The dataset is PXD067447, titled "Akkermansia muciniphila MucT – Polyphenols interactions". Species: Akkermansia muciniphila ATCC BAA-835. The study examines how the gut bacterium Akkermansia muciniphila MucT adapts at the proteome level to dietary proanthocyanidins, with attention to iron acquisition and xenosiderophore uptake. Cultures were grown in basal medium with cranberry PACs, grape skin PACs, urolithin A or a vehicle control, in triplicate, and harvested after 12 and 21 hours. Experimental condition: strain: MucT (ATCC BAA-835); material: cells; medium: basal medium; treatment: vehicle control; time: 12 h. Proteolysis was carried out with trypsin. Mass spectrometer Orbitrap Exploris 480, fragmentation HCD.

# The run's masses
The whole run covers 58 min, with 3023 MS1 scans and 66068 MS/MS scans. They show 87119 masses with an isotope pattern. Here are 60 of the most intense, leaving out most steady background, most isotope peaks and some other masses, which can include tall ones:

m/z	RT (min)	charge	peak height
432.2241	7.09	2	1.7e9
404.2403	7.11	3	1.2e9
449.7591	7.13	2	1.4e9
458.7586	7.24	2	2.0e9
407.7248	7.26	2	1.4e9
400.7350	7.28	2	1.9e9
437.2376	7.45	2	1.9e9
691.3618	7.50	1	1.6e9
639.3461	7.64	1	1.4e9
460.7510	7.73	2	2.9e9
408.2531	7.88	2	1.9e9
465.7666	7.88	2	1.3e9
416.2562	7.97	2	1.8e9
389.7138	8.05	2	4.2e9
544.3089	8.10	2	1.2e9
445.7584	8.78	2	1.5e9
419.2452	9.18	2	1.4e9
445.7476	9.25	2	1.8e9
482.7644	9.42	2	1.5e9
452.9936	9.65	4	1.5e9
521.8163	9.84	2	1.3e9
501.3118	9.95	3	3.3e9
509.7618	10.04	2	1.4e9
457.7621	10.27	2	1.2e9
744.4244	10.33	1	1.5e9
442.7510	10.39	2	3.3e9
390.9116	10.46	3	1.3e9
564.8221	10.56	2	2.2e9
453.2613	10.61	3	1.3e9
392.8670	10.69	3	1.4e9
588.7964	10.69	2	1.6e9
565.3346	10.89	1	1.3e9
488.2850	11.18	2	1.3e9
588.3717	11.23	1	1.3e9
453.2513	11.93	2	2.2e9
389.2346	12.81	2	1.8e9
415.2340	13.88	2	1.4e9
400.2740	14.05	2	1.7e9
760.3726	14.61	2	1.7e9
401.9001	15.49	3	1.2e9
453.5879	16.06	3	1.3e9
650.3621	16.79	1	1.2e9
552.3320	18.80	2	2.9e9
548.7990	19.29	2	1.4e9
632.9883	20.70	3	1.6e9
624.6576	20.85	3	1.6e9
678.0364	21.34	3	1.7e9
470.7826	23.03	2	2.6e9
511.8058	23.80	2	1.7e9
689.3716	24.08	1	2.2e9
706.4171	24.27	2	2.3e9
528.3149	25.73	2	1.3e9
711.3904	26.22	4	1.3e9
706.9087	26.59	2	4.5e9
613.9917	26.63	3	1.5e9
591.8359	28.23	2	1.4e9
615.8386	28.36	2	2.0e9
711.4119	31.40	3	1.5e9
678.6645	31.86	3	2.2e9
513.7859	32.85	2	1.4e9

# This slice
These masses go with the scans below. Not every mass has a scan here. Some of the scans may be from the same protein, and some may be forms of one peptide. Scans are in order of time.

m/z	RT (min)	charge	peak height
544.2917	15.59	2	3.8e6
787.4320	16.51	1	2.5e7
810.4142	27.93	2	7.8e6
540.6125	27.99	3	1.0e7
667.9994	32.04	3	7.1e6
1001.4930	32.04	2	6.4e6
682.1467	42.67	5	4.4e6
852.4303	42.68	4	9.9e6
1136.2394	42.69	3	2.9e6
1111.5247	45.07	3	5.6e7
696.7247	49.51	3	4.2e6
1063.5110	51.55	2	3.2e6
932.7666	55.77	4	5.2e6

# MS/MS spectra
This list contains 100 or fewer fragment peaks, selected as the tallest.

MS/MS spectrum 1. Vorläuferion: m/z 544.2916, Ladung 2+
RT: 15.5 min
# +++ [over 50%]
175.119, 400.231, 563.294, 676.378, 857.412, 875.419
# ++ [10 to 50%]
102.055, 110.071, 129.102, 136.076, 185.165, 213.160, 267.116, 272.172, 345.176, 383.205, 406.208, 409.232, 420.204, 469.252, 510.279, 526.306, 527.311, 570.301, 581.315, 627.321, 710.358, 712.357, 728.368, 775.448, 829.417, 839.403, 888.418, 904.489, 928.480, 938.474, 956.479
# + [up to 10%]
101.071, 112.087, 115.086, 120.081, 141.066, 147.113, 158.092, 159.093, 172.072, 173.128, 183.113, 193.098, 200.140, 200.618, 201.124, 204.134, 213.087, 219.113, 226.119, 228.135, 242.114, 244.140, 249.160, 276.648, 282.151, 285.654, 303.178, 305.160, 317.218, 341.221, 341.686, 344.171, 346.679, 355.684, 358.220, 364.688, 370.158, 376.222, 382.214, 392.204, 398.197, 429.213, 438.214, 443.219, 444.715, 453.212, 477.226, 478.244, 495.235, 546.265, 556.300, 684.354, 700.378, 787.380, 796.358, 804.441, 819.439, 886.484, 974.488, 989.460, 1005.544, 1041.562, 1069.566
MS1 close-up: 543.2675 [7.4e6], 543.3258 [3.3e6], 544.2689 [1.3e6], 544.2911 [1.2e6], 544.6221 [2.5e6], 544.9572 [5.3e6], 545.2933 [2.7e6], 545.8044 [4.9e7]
Sequence: IVYMATPHR 99%
From: Alpha/beta hydrolase (Amuc_0194, B2UM89)
Peak annotations:
110.071 immonium H
112.087 immonium R-NH3
136.076 immonium Y
158.092 y1-NH3
175.119 y1
185.165 a2
213.160 b2
376.222 b3
392.204 y3-NH3
409.232 y3
429.213 y7-H2O^2
438.214 y7^2
510.279 y4
581.315 y5
712.357 y6
857.412 y7-H2O
875.419 y7
956.479 y8-H2O
974.488 y8
Likely interfering peptide: RSPQTGTEVIYPQR (3+, m/z 544.62): b2 244.140, y2 303.178, y3 400.231, b4 469.252, y4 563.294, b5 570.301, b6 627.321, y5 676.378, b7 728.368, y6 775.448, y7 904.489, y8 1005.544, b10 1069.566

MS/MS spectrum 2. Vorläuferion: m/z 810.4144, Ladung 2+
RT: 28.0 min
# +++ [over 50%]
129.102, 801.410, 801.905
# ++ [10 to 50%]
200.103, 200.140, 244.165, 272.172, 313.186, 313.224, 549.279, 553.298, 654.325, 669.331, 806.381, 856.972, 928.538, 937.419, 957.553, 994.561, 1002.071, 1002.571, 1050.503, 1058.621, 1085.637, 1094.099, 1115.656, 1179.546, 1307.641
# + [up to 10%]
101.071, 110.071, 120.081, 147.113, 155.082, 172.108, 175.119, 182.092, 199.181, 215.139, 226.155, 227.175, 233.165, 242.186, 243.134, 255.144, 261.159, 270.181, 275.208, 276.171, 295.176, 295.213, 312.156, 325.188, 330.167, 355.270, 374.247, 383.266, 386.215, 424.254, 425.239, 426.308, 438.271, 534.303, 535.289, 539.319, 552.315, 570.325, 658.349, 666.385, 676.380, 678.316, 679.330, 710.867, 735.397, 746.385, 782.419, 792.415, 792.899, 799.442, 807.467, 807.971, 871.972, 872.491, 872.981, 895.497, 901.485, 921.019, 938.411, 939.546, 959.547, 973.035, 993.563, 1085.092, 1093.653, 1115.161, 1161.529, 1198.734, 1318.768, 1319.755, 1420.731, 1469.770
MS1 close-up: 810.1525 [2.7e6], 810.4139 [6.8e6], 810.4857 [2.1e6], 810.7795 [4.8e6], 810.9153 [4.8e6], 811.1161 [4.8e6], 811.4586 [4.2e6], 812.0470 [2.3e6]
Sequence: QALKELMQEYNPR 99%
From: Alpha/beta hydrolase (Amuc_0194, B2UM89)
Peak annotations:
101.071 a1
172.108 a2
175.119 y1
182.092 b2-H2O
200.103 b2
255.144 y2-NH3
272.172 y2
295.176 b3-H2O
313.186 b3
386.215 y3
424.254 b4-NH3
549.279 y4
552.315 b5-H2O
553.298 b5-NH3
570.325 b5
654.325 y10^2
666.385 b6-NH3
678.316 y5
710.867 y11^2
746.385 y12^2
801.410 precursor-H2O^2
801.905 precursor-NH3^2
806.381 y6
937.419 y7
1050.503 y8
1161.529 y9-H2O
1179.546 y9
1307.641 y10
1420.731 y11
Likely interfering peptide: AKILFLESNTLLKPAIHTYKK (3+, m/z 810.15): y1 147.113, b2 200.140, y2 275.208, b3 313.224, b4 426.308, y3 438.271, y4 539.319, y5 676.380, y8 957.553, y10 1198.734

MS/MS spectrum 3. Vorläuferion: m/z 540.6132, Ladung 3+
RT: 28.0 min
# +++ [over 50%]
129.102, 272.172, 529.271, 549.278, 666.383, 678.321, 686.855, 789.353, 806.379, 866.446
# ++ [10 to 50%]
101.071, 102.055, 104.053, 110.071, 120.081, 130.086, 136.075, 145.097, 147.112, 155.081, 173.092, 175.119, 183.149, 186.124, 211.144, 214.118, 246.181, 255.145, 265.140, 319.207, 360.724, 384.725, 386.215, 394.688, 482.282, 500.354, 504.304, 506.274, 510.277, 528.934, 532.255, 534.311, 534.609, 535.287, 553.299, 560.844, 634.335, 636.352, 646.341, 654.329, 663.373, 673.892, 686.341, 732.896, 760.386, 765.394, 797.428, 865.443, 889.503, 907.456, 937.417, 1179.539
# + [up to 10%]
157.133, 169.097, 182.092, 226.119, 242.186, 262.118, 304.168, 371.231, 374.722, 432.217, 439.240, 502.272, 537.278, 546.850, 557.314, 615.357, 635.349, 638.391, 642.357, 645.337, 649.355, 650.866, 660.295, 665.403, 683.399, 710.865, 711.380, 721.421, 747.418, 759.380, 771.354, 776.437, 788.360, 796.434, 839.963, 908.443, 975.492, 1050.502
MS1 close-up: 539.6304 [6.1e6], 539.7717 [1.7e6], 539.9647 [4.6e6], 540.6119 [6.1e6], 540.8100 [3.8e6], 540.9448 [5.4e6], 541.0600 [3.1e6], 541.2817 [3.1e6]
Same neutral mass as scan 2, at another charge and at about the same time. The peaks in common include that scan's y4, y5, y6, y7, y8, y9, y10^2 and y11^2.
Sequence: QALKELMQEYNPR 99%
From: Alpha/beta hydrolase (Amuc_0194, B2UM89)
Peak annotations:
101.071 a1
102.055 immonium E
104.053 immonium M
136.075 immonium Y
175.119 y1
182.092 b2-H2O
242.186 LK internal
255.145 y2-NH3
272.172 y2
371.231 LKE internal
386.215 y3
394.688 y6-H2O^2
502.272 KELM internal
532.255 y4-NH3
534.609 precursor-H2O^3
549.278 y4
553.299 b5-NH3
654.329 y10^2
665.403 b6-H2O
666.383 b6-NH3
678.321 y5
710.865 y11^2
789.353 y6-NH3
796.434 b7-H2O
797.428 b7-NH3
806.379 y6
937.417 y7
1050.502 y8
1179.539 y9

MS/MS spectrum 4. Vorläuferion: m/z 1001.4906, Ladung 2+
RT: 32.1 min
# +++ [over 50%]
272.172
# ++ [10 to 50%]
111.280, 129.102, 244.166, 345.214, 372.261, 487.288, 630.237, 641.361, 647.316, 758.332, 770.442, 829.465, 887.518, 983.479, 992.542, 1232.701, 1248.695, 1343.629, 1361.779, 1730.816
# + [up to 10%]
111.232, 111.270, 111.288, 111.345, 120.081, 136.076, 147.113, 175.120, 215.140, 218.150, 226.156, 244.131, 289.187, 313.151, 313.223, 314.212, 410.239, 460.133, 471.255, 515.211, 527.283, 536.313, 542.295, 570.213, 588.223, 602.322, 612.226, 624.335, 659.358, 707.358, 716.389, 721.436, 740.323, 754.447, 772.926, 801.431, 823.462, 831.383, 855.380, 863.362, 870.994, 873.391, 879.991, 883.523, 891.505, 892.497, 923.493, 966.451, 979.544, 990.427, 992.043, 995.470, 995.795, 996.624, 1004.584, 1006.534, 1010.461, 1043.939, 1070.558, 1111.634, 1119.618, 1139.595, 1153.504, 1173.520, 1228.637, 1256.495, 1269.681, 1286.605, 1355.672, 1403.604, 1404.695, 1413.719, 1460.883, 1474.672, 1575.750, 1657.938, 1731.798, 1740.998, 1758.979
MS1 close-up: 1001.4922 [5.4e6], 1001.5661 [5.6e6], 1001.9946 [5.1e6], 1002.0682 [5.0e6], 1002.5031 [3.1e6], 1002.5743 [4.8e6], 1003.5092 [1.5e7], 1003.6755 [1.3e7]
Sequence: KAINTMGLYFSEPYDPR 99%
From: Alpha/beta hydrolase (Amuc_0194, B2UM89)
Peak annotations:
120.081 immonium F
136.076 immonium Y
175.120 y1
272.172 y2
313.223 b3
410.239 b4-NH3
647.316 y5
659.358 b6
829.465 b8
1010.461 y8
1139.595 b10
1173.520 y9
1286.605 y10
1343.629 y11
1355.672 b12
1474.672 y12
1730.816 b15
Likely interfering peptide: LDKNAVLHDLLPTNITPK (2+, m/z 1001.57): y1 147.113, y2 244.166, y3 345.214, b4 471.255, b5 542.295, b6 641.361, b7 754.447, y7 770.442, y8 883.523, b8 891.505, b9 1006.534, y10 1111.634, b10 1119.618, b11 1232.701, y11 1248.695, y12 1361.779, b15 1657.938, b16 1758.979

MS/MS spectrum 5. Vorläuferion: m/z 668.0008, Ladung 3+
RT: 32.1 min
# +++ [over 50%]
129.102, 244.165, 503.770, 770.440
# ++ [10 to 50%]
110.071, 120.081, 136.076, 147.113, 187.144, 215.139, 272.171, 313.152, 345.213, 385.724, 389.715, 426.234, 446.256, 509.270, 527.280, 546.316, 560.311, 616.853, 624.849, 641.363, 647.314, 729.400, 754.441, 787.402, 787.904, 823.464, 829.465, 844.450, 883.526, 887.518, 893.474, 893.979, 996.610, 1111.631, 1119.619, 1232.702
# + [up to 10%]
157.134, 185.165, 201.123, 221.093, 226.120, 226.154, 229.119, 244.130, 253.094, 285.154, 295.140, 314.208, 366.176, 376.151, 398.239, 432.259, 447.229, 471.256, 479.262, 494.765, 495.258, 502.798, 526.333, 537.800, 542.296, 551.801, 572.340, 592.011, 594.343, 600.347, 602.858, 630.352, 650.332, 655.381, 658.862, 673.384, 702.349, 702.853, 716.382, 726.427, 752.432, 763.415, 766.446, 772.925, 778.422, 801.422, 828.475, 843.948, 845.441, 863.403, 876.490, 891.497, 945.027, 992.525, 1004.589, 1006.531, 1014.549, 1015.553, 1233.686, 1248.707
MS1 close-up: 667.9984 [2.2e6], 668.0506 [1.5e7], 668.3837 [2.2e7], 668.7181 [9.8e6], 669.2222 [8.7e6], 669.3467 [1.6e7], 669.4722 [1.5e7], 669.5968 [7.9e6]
The same neutral mass as scan 4, in a different charge state and at about the same time. Recurring here: scan 4's b8, y2 and y5.
Sequence: KAINTMGLYFSEPYDPR 90%
From: Alpha/beta hydrolase (Amuc_0194, B2UM89)
Peak annotations:
120.081 immonium F
136.076 immonium Y
272.171 y2
647.314 y5
716.382 b7
829.465 b8
863.403 y7
992.525 b9
Likely interfering peptide: LDKNAVLHDLLPTNITPK (3+, m/z 668.05): y1 147.113, b2 229.119, y2 244.165, y3 345.213, b4 471.256, b5 542.296, y5 572.340, b6 641.363, y7 770.440, y8 883.526, y9 996.610, b9 1006.531, b10 1119.619, b11 1232.702, y11 1248.707

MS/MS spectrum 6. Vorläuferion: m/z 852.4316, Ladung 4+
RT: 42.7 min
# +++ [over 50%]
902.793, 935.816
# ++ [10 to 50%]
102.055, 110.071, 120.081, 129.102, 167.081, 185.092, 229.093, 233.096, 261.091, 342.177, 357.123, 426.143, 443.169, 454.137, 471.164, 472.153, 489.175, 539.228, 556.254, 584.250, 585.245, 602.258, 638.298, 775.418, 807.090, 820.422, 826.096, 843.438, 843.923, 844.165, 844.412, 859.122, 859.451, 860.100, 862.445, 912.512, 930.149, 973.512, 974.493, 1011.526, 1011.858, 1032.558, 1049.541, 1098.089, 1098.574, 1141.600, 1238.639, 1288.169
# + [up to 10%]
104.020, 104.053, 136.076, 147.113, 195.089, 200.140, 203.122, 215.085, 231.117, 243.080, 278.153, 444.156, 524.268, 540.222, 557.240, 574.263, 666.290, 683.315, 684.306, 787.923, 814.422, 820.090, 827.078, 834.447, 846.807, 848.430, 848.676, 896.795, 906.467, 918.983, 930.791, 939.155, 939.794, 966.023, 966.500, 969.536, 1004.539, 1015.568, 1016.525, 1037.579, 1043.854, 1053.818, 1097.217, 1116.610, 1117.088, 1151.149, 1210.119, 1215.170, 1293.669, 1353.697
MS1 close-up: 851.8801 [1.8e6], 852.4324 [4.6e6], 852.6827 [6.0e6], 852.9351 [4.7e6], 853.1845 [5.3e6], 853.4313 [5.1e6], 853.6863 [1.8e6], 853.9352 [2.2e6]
Sequence: EMNNIVMVGHSMGGLITRFNNSTKPWTLMK 99%
From: Alpha/beta hydrolase (Amuc_0194, B2UM89)
Peak annotations:
102.055 a1
104.053 immonium M
110.071 immonium H
120.081 immonium F
129.102 y1-H2O
147.113 y1
195.089 GH internal
203.122 VM-CO internal
229.093 NN internal
231.117 VM internal
233.096 a2
243.080 b2-H2O
261.091 b2
278.153 y2
342.177 NNI internal
357.123 b3-H2O
471.164 b4-H2O
472.153 b4-NH3
489.175 b4
574.263 a5
584.250 b5-H2O
602.258 b5
683.315 b6-H2O
684.306 b6-NH3
775.418 y6
807.090 y21^3
826.096 y22^3
859.122 y23^3
859.451 y23^3+i
862.445 y14^2
902.793 y24^3
918.983 y15^2
935.816 y25^3
973.512 y26^3
1011.526 y27^3
1011.858 y27^3+i
1032.558 y18^2
1043.854 b28^3
1049.541 y28^3
1098.089 y19^2
1141.600 y20^2
1210.119 y21^2
1238.639 y22^2
1288.169 y23^2
1353.697 y24^2

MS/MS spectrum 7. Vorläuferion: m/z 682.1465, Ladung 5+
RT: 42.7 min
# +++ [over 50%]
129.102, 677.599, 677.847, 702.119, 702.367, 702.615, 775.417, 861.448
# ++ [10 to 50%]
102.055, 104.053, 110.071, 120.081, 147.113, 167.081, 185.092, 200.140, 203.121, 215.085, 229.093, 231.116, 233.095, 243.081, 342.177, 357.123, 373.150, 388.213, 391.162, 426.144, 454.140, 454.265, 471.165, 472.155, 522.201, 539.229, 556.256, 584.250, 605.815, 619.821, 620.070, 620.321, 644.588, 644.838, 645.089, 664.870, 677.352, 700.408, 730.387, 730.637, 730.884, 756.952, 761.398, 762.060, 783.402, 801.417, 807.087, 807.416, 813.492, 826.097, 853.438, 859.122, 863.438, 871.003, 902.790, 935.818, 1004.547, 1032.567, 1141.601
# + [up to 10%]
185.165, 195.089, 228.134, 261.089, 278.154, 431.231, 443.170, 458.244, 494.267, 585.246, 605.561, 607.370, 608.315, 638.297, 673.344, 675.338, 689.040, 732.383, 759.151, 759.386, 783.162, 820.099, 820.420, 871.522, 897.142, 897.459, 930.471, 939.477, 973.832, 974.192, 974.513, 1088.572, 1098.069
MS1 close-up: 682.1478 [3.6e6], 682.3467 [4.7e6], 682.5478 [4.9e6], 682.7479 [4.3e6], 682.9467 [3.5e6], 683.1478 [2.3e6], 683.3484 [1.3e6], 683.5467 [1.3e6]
Same neutral mass as scan 6, at another charge and at about the same time. Recurring here: scan 6's y18^2, y19^2, y20^2, y21^3, y22^3, y23^3, y24^3 and y25^3.
Sequence: EMNNIVMVGHSMGGLITRFNNSTKPWTLMK 90%
From: Alpha/beta hydrolase (Amuc_0194, B2UM89)
Peak annotations:
102.055 a1
104.053 immonium M
110.071 immonium H
120.081 immonium F
129.102 y1-H2O
147.113 y1
228.134 GGL internal
233.095 a2
243.081 b2-H2O
261.089 b2
278.154 y2
342.177 NNI internal
357.123 b3-H2O
388.213 y6^2
458.244 NIVM internal
471.165 b4-H2O
472.155 b4-NH3
494.267 y8-NH3^2
584.250 b5-H2O
732.383 y19^3
761.398 y20^3
775.417 y6
807.087 y21^3
807.416 y21^3+i
826.097 y22^3
853.438 y14-H2O^2
859.122 y23^3
902.790 y24^3
935.818 y25^3
1004.547 y8
1032.567 y18^2
1098.069 y19^2
1141.601 y20^2

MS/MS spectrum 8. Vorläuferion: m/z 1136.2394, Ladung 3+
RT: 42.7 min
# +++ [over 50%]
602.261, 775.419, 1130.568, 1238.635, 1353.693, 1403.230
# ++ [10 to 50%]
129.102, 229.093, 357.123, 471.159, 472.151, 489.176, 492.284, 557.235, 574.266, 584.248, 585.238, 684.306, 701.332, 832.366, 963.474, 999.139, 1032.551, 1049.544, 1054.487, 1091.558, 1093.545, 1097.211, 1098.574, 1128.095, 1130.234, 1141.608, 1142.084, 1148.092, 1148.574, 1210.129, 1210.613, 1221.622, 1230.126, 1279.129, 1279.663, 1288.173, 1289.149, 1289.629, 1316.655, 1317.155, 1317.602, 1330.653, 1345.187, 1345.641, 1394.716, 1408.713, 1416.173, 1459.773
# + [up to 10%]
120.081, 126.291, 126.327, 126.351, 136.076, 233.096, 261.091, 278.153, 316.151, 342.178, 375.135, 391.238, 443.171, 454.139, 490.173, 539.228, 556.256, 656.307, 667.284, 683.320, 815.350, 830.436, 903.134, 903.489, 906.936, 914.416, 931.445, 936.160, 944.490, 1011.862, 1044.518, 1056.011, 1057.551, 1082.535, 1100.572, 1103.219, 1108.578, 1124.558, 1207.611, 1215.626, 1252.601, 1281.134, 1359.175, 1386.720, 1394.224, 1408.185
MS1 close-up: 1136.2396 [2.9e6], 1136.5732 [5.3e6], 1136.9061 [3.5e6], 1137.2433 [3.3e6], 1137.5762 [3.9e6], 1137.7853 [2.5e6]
Same neutral mass as scan 7, at another charge and at about the same time. Shared peaks include scan 7's b2, y2, y6, y18^2 and y20^2.
Sequence: EMNNIVMVGHSMGGLITRFNNSTKPWTLMK 99%
From: Alpha/beta hydrolase (Amuc_0194, B2UM89)
Peak annotations:
120.081 immonium F
129.102 y1-H2O
229.093 NN internal
233.096 a2
261.091 b2
278.153 y2
342.178 NNI internal
357.123 b3-H2O
375.135 b3
391.238 y3
472.151 b4-NH3
489.176 b4
492.284 y4
574.266 a5
584.248 b5-H2O
585.238 b5-NH3
602.261 b5
683.320 b6-H2O
684.306 b6-NH3
701.332 b6
775.419 y6
815.350 b7-NH3
832.366 b7
914.416 b8-NH3
931.445 b8
1032.551 y18^2
1044.518 b19^2
1049.544 y28^3
1130.234 precursor-H2O^3
1130.568 precursor-NH3^3
1141.608 y20^2
1210.129 y21^2
1230.126 y22-NH3^2
1238.635 y22^2
1252.601 b23^2
1279.663 y23-NH3^2
1288.173 y23^2
1316.655 b24^2
1317.155 b24^2+i
1345.187 y24-NH3^2
1353.693 y24^2
1394.224 y25-H2O^2
1394.716 y25-NH3^2
1403.230 y25^2
1459.773 y26^2

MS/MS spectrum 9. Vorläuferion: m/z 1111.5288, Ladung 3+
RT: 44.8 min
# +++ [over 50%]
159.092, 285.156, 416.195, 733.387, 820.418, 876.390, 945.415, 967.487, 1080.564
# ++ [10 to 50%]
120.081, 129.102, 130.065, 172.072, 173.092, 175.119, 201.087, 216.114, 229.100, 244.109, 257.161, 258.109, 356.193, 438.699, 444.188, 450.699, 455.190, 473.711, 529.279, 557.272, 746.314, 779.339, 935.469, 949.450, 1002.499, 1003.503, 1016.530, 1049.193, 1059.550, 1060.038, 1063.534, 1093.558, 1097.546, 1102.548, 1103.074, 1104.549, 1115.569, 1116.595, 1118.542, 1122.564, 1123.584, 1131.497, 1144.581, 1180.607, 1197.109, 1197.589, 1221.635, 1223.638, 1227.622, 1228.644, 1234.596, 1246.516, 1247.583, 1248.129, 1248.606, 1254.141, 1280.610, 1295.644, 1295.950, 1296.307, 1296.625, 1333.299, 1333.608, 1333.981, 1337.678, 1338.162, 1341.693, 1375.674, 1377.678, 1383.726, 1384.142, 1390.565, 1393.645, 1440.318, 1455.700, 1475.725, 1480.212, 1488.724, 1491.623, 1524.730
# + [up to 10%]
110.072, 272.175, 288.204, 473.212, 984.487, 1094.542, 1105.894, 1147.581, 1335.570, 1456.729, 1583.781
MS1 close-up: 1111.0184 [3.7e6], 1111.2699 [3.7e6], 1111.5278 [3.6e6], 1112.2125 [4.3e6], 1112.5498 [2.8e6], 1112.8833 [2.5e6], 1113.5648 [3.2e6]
Sequence: NGLAPLN[Deamidated]CDEHTLEQLQNNFIFSPSSSVTR 40% or NGLAPLNCDEHTLEQ[Deamidated]LQNNFIFSPSSSVTR 25% or NGLAPLNCDEHTLEQLQN[Deamidated]NFIFSPSSSVTR 10%
The doubt is over which residue is modified.
From: Alpha/beta hydrolase (Amuc_0194, B2UM89), if the peptide is right
Peak annotations under the best match:
110.072 immonium H
120.081 immonium F
172.072 b2
175.119 y1
257.161 a3
285.156 b3
356.193 b4
733.387 y7
820.418 y8
967.487 y9
1063.534 y10-NH3
1080.564 y10
1144.581 y20-NH3^2
1341.693 y12
1384.142 y24^2
1480.212 y26-H2O^2
1524.730 y27^2
1583.781 y14

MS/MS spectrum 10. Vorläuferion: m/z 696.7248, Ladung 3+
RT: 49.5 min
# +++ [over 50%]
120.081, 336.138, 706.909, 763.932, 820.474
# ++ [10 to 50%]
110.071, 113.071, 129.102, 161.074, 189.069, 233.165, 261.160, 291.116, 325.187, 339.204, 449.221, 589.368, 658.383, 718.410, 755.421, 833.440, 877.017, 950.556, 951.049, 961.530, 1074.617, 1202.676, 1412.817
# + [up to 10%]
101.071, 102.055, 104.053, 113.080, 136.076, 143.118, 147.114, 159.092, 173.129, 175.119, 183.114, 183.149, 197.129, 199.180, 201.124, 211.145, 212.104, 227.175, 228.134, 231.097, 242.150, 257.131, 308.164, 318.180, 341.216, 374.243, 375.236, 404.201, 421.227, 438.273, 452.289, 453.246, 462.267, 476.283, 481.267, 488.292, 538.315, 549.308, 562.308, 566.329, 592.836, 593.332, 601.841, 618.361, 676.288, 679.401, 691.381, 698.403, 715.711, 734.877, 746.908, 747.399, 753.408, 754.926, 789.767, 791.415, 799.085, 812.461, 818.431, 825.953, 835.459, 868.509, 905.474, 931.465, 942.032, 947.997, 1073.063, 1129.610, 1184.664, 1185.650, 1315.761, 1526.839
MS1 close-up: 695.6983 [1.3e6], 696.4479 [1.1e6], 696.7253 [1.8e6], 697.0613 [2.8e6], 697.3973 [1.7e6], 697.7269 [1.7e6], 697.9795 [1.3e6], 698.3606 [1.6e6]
Sequence: GMFLLNPLQLKDELTSIR 99%
From: Alpha/beta hydrolase (Amuc_0194, B2UM89)
Peak annotations:
101.071 immonium Q
102.055 immonium E
104.053 immonium M
120.081 immonium F
161.074 a2
173.129 SI-CO internal
175.119 y1
183.114 SI-H2O internal
183.149 PL-CO internal
189.069 b2
199.180 LL-CO internal
201.124 SI internal
211.145 PL internal
212.104 NP internal
227.175 LL internal
228.134 LN internal
233.165 FL-CO internal
242.150 LQ internal
261.160 FL internal
325.187 LNP internal
336.138 b3
339.204 PLQ internal
341.216 LLN internal
374.243 FLL internal
375.236 y3
421.227 a4
438.273 LLNP internal
449.221 b4
452.289 PLQL internal
453.246 NPLQ internal
476.283 y4
481.267 y8^2
562.308 b5
589.368 y5
592.836 y10-H2O^2
593.332 y10-NH3^2
601.841 y10^2
658.383 y11^2
698.403 y12-NH3^2
706.909 y12^2
718.410 y6
754.926 y13-H2O^2
755.421 y13-NH3^2
763.932 y13^2
820.474 y14^2
833.440 y7
868.509 y15-NH3^2
877.017 y15^2
942.032 y16-NH3^2
950.556 y16^2
951.049 y16^2+i
961.530 y8
1074.617 y9
1184.664 y10-H2O
1185.650 y10-NH3
1202.676 y10
1315.761 y11
1412.817 y12

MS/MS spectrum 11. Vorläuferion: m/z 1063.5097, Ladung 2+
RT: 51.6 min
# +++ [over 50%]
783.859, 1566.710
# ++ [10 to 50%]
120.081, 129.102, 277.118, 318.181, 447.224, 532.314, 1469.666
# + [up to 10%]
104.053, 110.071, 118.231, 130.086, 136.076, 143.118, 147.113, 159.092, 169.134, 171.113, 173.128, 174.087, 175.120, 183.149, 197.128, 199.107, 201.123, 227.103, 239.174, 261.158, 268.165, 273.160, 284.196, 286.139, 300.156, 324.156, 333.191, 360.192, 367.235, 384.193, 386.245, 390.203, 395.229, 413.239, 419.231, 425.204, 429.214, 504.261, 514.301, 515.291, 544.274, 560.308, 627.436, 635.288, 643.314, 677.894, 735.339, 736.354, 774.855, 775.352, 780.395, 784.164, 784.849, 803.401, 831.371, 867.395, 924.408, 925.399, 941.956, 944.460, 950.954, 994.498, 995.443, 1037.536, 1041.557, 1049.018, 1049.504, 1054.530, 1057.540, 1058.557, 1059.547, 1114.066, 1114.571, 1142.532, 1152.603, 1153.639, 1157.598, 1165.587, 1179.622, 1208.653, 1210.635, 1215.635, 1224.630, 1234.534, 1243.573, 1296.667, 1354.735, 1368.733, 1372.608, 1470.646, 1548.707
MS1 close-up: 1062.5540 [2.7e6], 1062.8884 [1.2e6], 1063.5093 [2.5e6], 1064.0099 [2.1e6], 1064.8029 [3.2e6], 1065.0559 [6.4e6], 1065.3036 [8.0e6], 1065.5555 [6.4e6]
Sequence: GLFELPPETFAGMTMGNWK 99%
From: Alpha/beta hydrolase (Amuc_0194, B2UM89)
Peak annotations:
104.053 immonium M
120.081 immonium F
129.102 y1-H2O
130.086 y1-NH3
143.118 a2
147.113 y1
159.092 immonium W
171.113 b2
199.107 PE-CO internal
227.103 PE internal
261.158 LF internal
277.118 FE internal
318.181 b3
324.156 PPE internal
333.191 y2
390.203 LFE internal
419.231 a4
425.204 PPET internal
429.214 b4-H2O
447.224 b4
504.261 y4
532.314 a5
560.308 b5
635.288 y5
643.314 PPETFA internal
735.339 y13^2
736.354 y6
774.855 y14-H2O^2
775.352 y14-NH3^2
783.859 y14^2
867.395 y7
924.408 y8
995.443 y9
1142.532 y10
1243.573 y11
1372.608 y12
1469.666 y13
1548.707 y14-H2O
1566.710 y14

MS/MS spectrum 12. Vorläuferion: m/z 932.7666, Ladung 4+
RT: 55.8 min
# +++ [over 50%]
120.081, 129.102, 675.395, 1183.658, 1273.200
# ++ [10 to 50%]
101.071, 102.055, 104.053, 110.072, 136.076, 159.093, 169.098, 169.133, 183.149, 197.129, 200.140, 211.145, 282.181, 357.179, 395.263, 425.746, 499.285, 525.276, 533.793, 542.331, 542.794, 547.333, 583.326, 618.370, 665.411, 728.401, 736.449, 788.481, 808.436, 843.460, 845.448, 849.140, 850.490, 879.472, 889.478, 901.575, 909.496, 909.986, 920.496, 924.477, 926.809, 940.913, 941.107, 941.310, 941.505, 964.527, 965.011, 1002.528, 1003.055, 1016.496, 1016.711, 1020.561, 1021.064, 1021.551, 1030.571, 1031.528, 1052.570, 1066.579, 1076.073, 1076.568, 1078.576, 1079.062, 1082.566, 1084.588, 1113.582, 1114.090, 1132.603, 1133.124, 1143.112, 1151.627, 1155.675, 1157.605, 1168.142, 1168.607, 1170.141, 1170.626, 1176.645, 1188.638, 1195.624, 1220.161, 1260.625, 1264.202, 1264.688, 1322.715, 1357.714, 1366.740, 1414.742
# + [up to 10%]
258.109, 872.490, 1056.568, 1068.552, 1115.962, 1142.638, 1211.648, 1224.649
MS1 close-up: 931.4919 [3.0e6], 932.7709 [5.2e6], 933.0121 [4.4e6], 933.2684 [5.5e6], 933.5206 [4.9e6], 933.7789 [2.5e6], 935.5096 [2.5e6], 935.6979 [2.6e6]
Sequence: VRQPLAANFSVPIALFWKLSDADGTELLGAFRPK 99%
From: Alpha/beta hydrolase (Amuc_0194, B2UM89)
Peak annotations:
101.071 immonium Q
102.055 immonium E
120.081 b2-NH3^2
129.102 y1-H2O
159.093 immonium W
169.133 VP-CO internal
183.149 PL-CO internal
197.129 VP internal
211.145 PL internal
282.181 PLA internal
395.263 PIAL internal
425.746 b8^2
499.285 b9^2
533.793 b10-H2O^2
542.331 PIALF internal
542.794 b10^2
547.333 y4
583.326 b11-H2O^2
618.370 y5
665.411 b6
675.395 y6
736.449 b7
788.481 y7
845.448 y16^2
849.140 y23^3
850.490 b8
901.575 y8
909.496 y17^2
1002.528 y18^2
1066.579 b10-H2O
1076.073 y19^2
1084.588 b10
1132.603 y20^2
1168.142 y21^2
1183.658 b11
1224.649 y22^2
1264.202 y23-H2O^2
1264.688 y23-NH3^2
1273.200 y23^2
1322.715 y24^2
1357.714 y13-NH3

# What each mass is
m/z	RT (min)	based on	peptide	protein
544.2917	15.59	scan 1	IVYMATPHR	Alpha/beta hydrolase (B2UM89)
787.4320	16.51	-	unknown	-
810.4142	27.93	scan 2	QALKELMQEYNPR	Alpha/beta hydrolase (B2UM89)
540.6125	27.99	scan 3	QALKELMQEYNPR	Alpha/beta hydrolase (B2UM89)
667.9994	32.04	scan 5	KAINTMGLYFSEPYDPR	Alpha/beta hydrolase (B2UM89)
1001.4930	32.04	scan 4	KAINTMGLYFSEPYDPR	Alpha/beta hydrolase (B2UM89)
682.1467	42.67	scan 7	EMNNIVMVGHSMGGLITRFNNSTKPWTLMK	Alpha/beta hydrolase (B2UM89)
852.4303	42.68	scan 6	EMNNIVMVGHSMGGLITRFNNSTKPWTLMK	Alpha/beta hydrolase (B2UM89)
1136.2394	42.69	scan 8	EMNNIVMVGHSMGGLITRFNNSTKPWTLMK	Alpha/beta hydrolase (B2UM89)
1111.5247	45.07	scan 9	NGLAPLN[Deamidated]CDEHTLEQLQNNFIFSPSSSVTR (only a guess)	Alpha/beta hydrolase (B2UM89), if the peptide is right
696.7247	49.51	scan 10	GMFLLNPLQLKDELTSIR	Alpha/beta hydrolase (B2UM89)
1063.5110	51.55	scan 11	GLFELPPETFAGMTMGNWK	Alpha/beta hydrolase (B2UM89)
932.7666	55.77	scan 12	VRQPLAANFSVPIALFWKLSDADGTELLGAFRPK	Alpha/beta hydrolase (B2UM89)

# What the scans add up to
- Scans 1, 2, 3, 4, 5, 6, 7, 8, 10, 11 and 12: 7 peptides of Alpha/beta hydrolase (Amuc_0194, B2UM89). These scans cover residues 197-247, 303-315, 320-368, 399-407 and 443-460 of its 577 residues. Scan 9 may belong here too.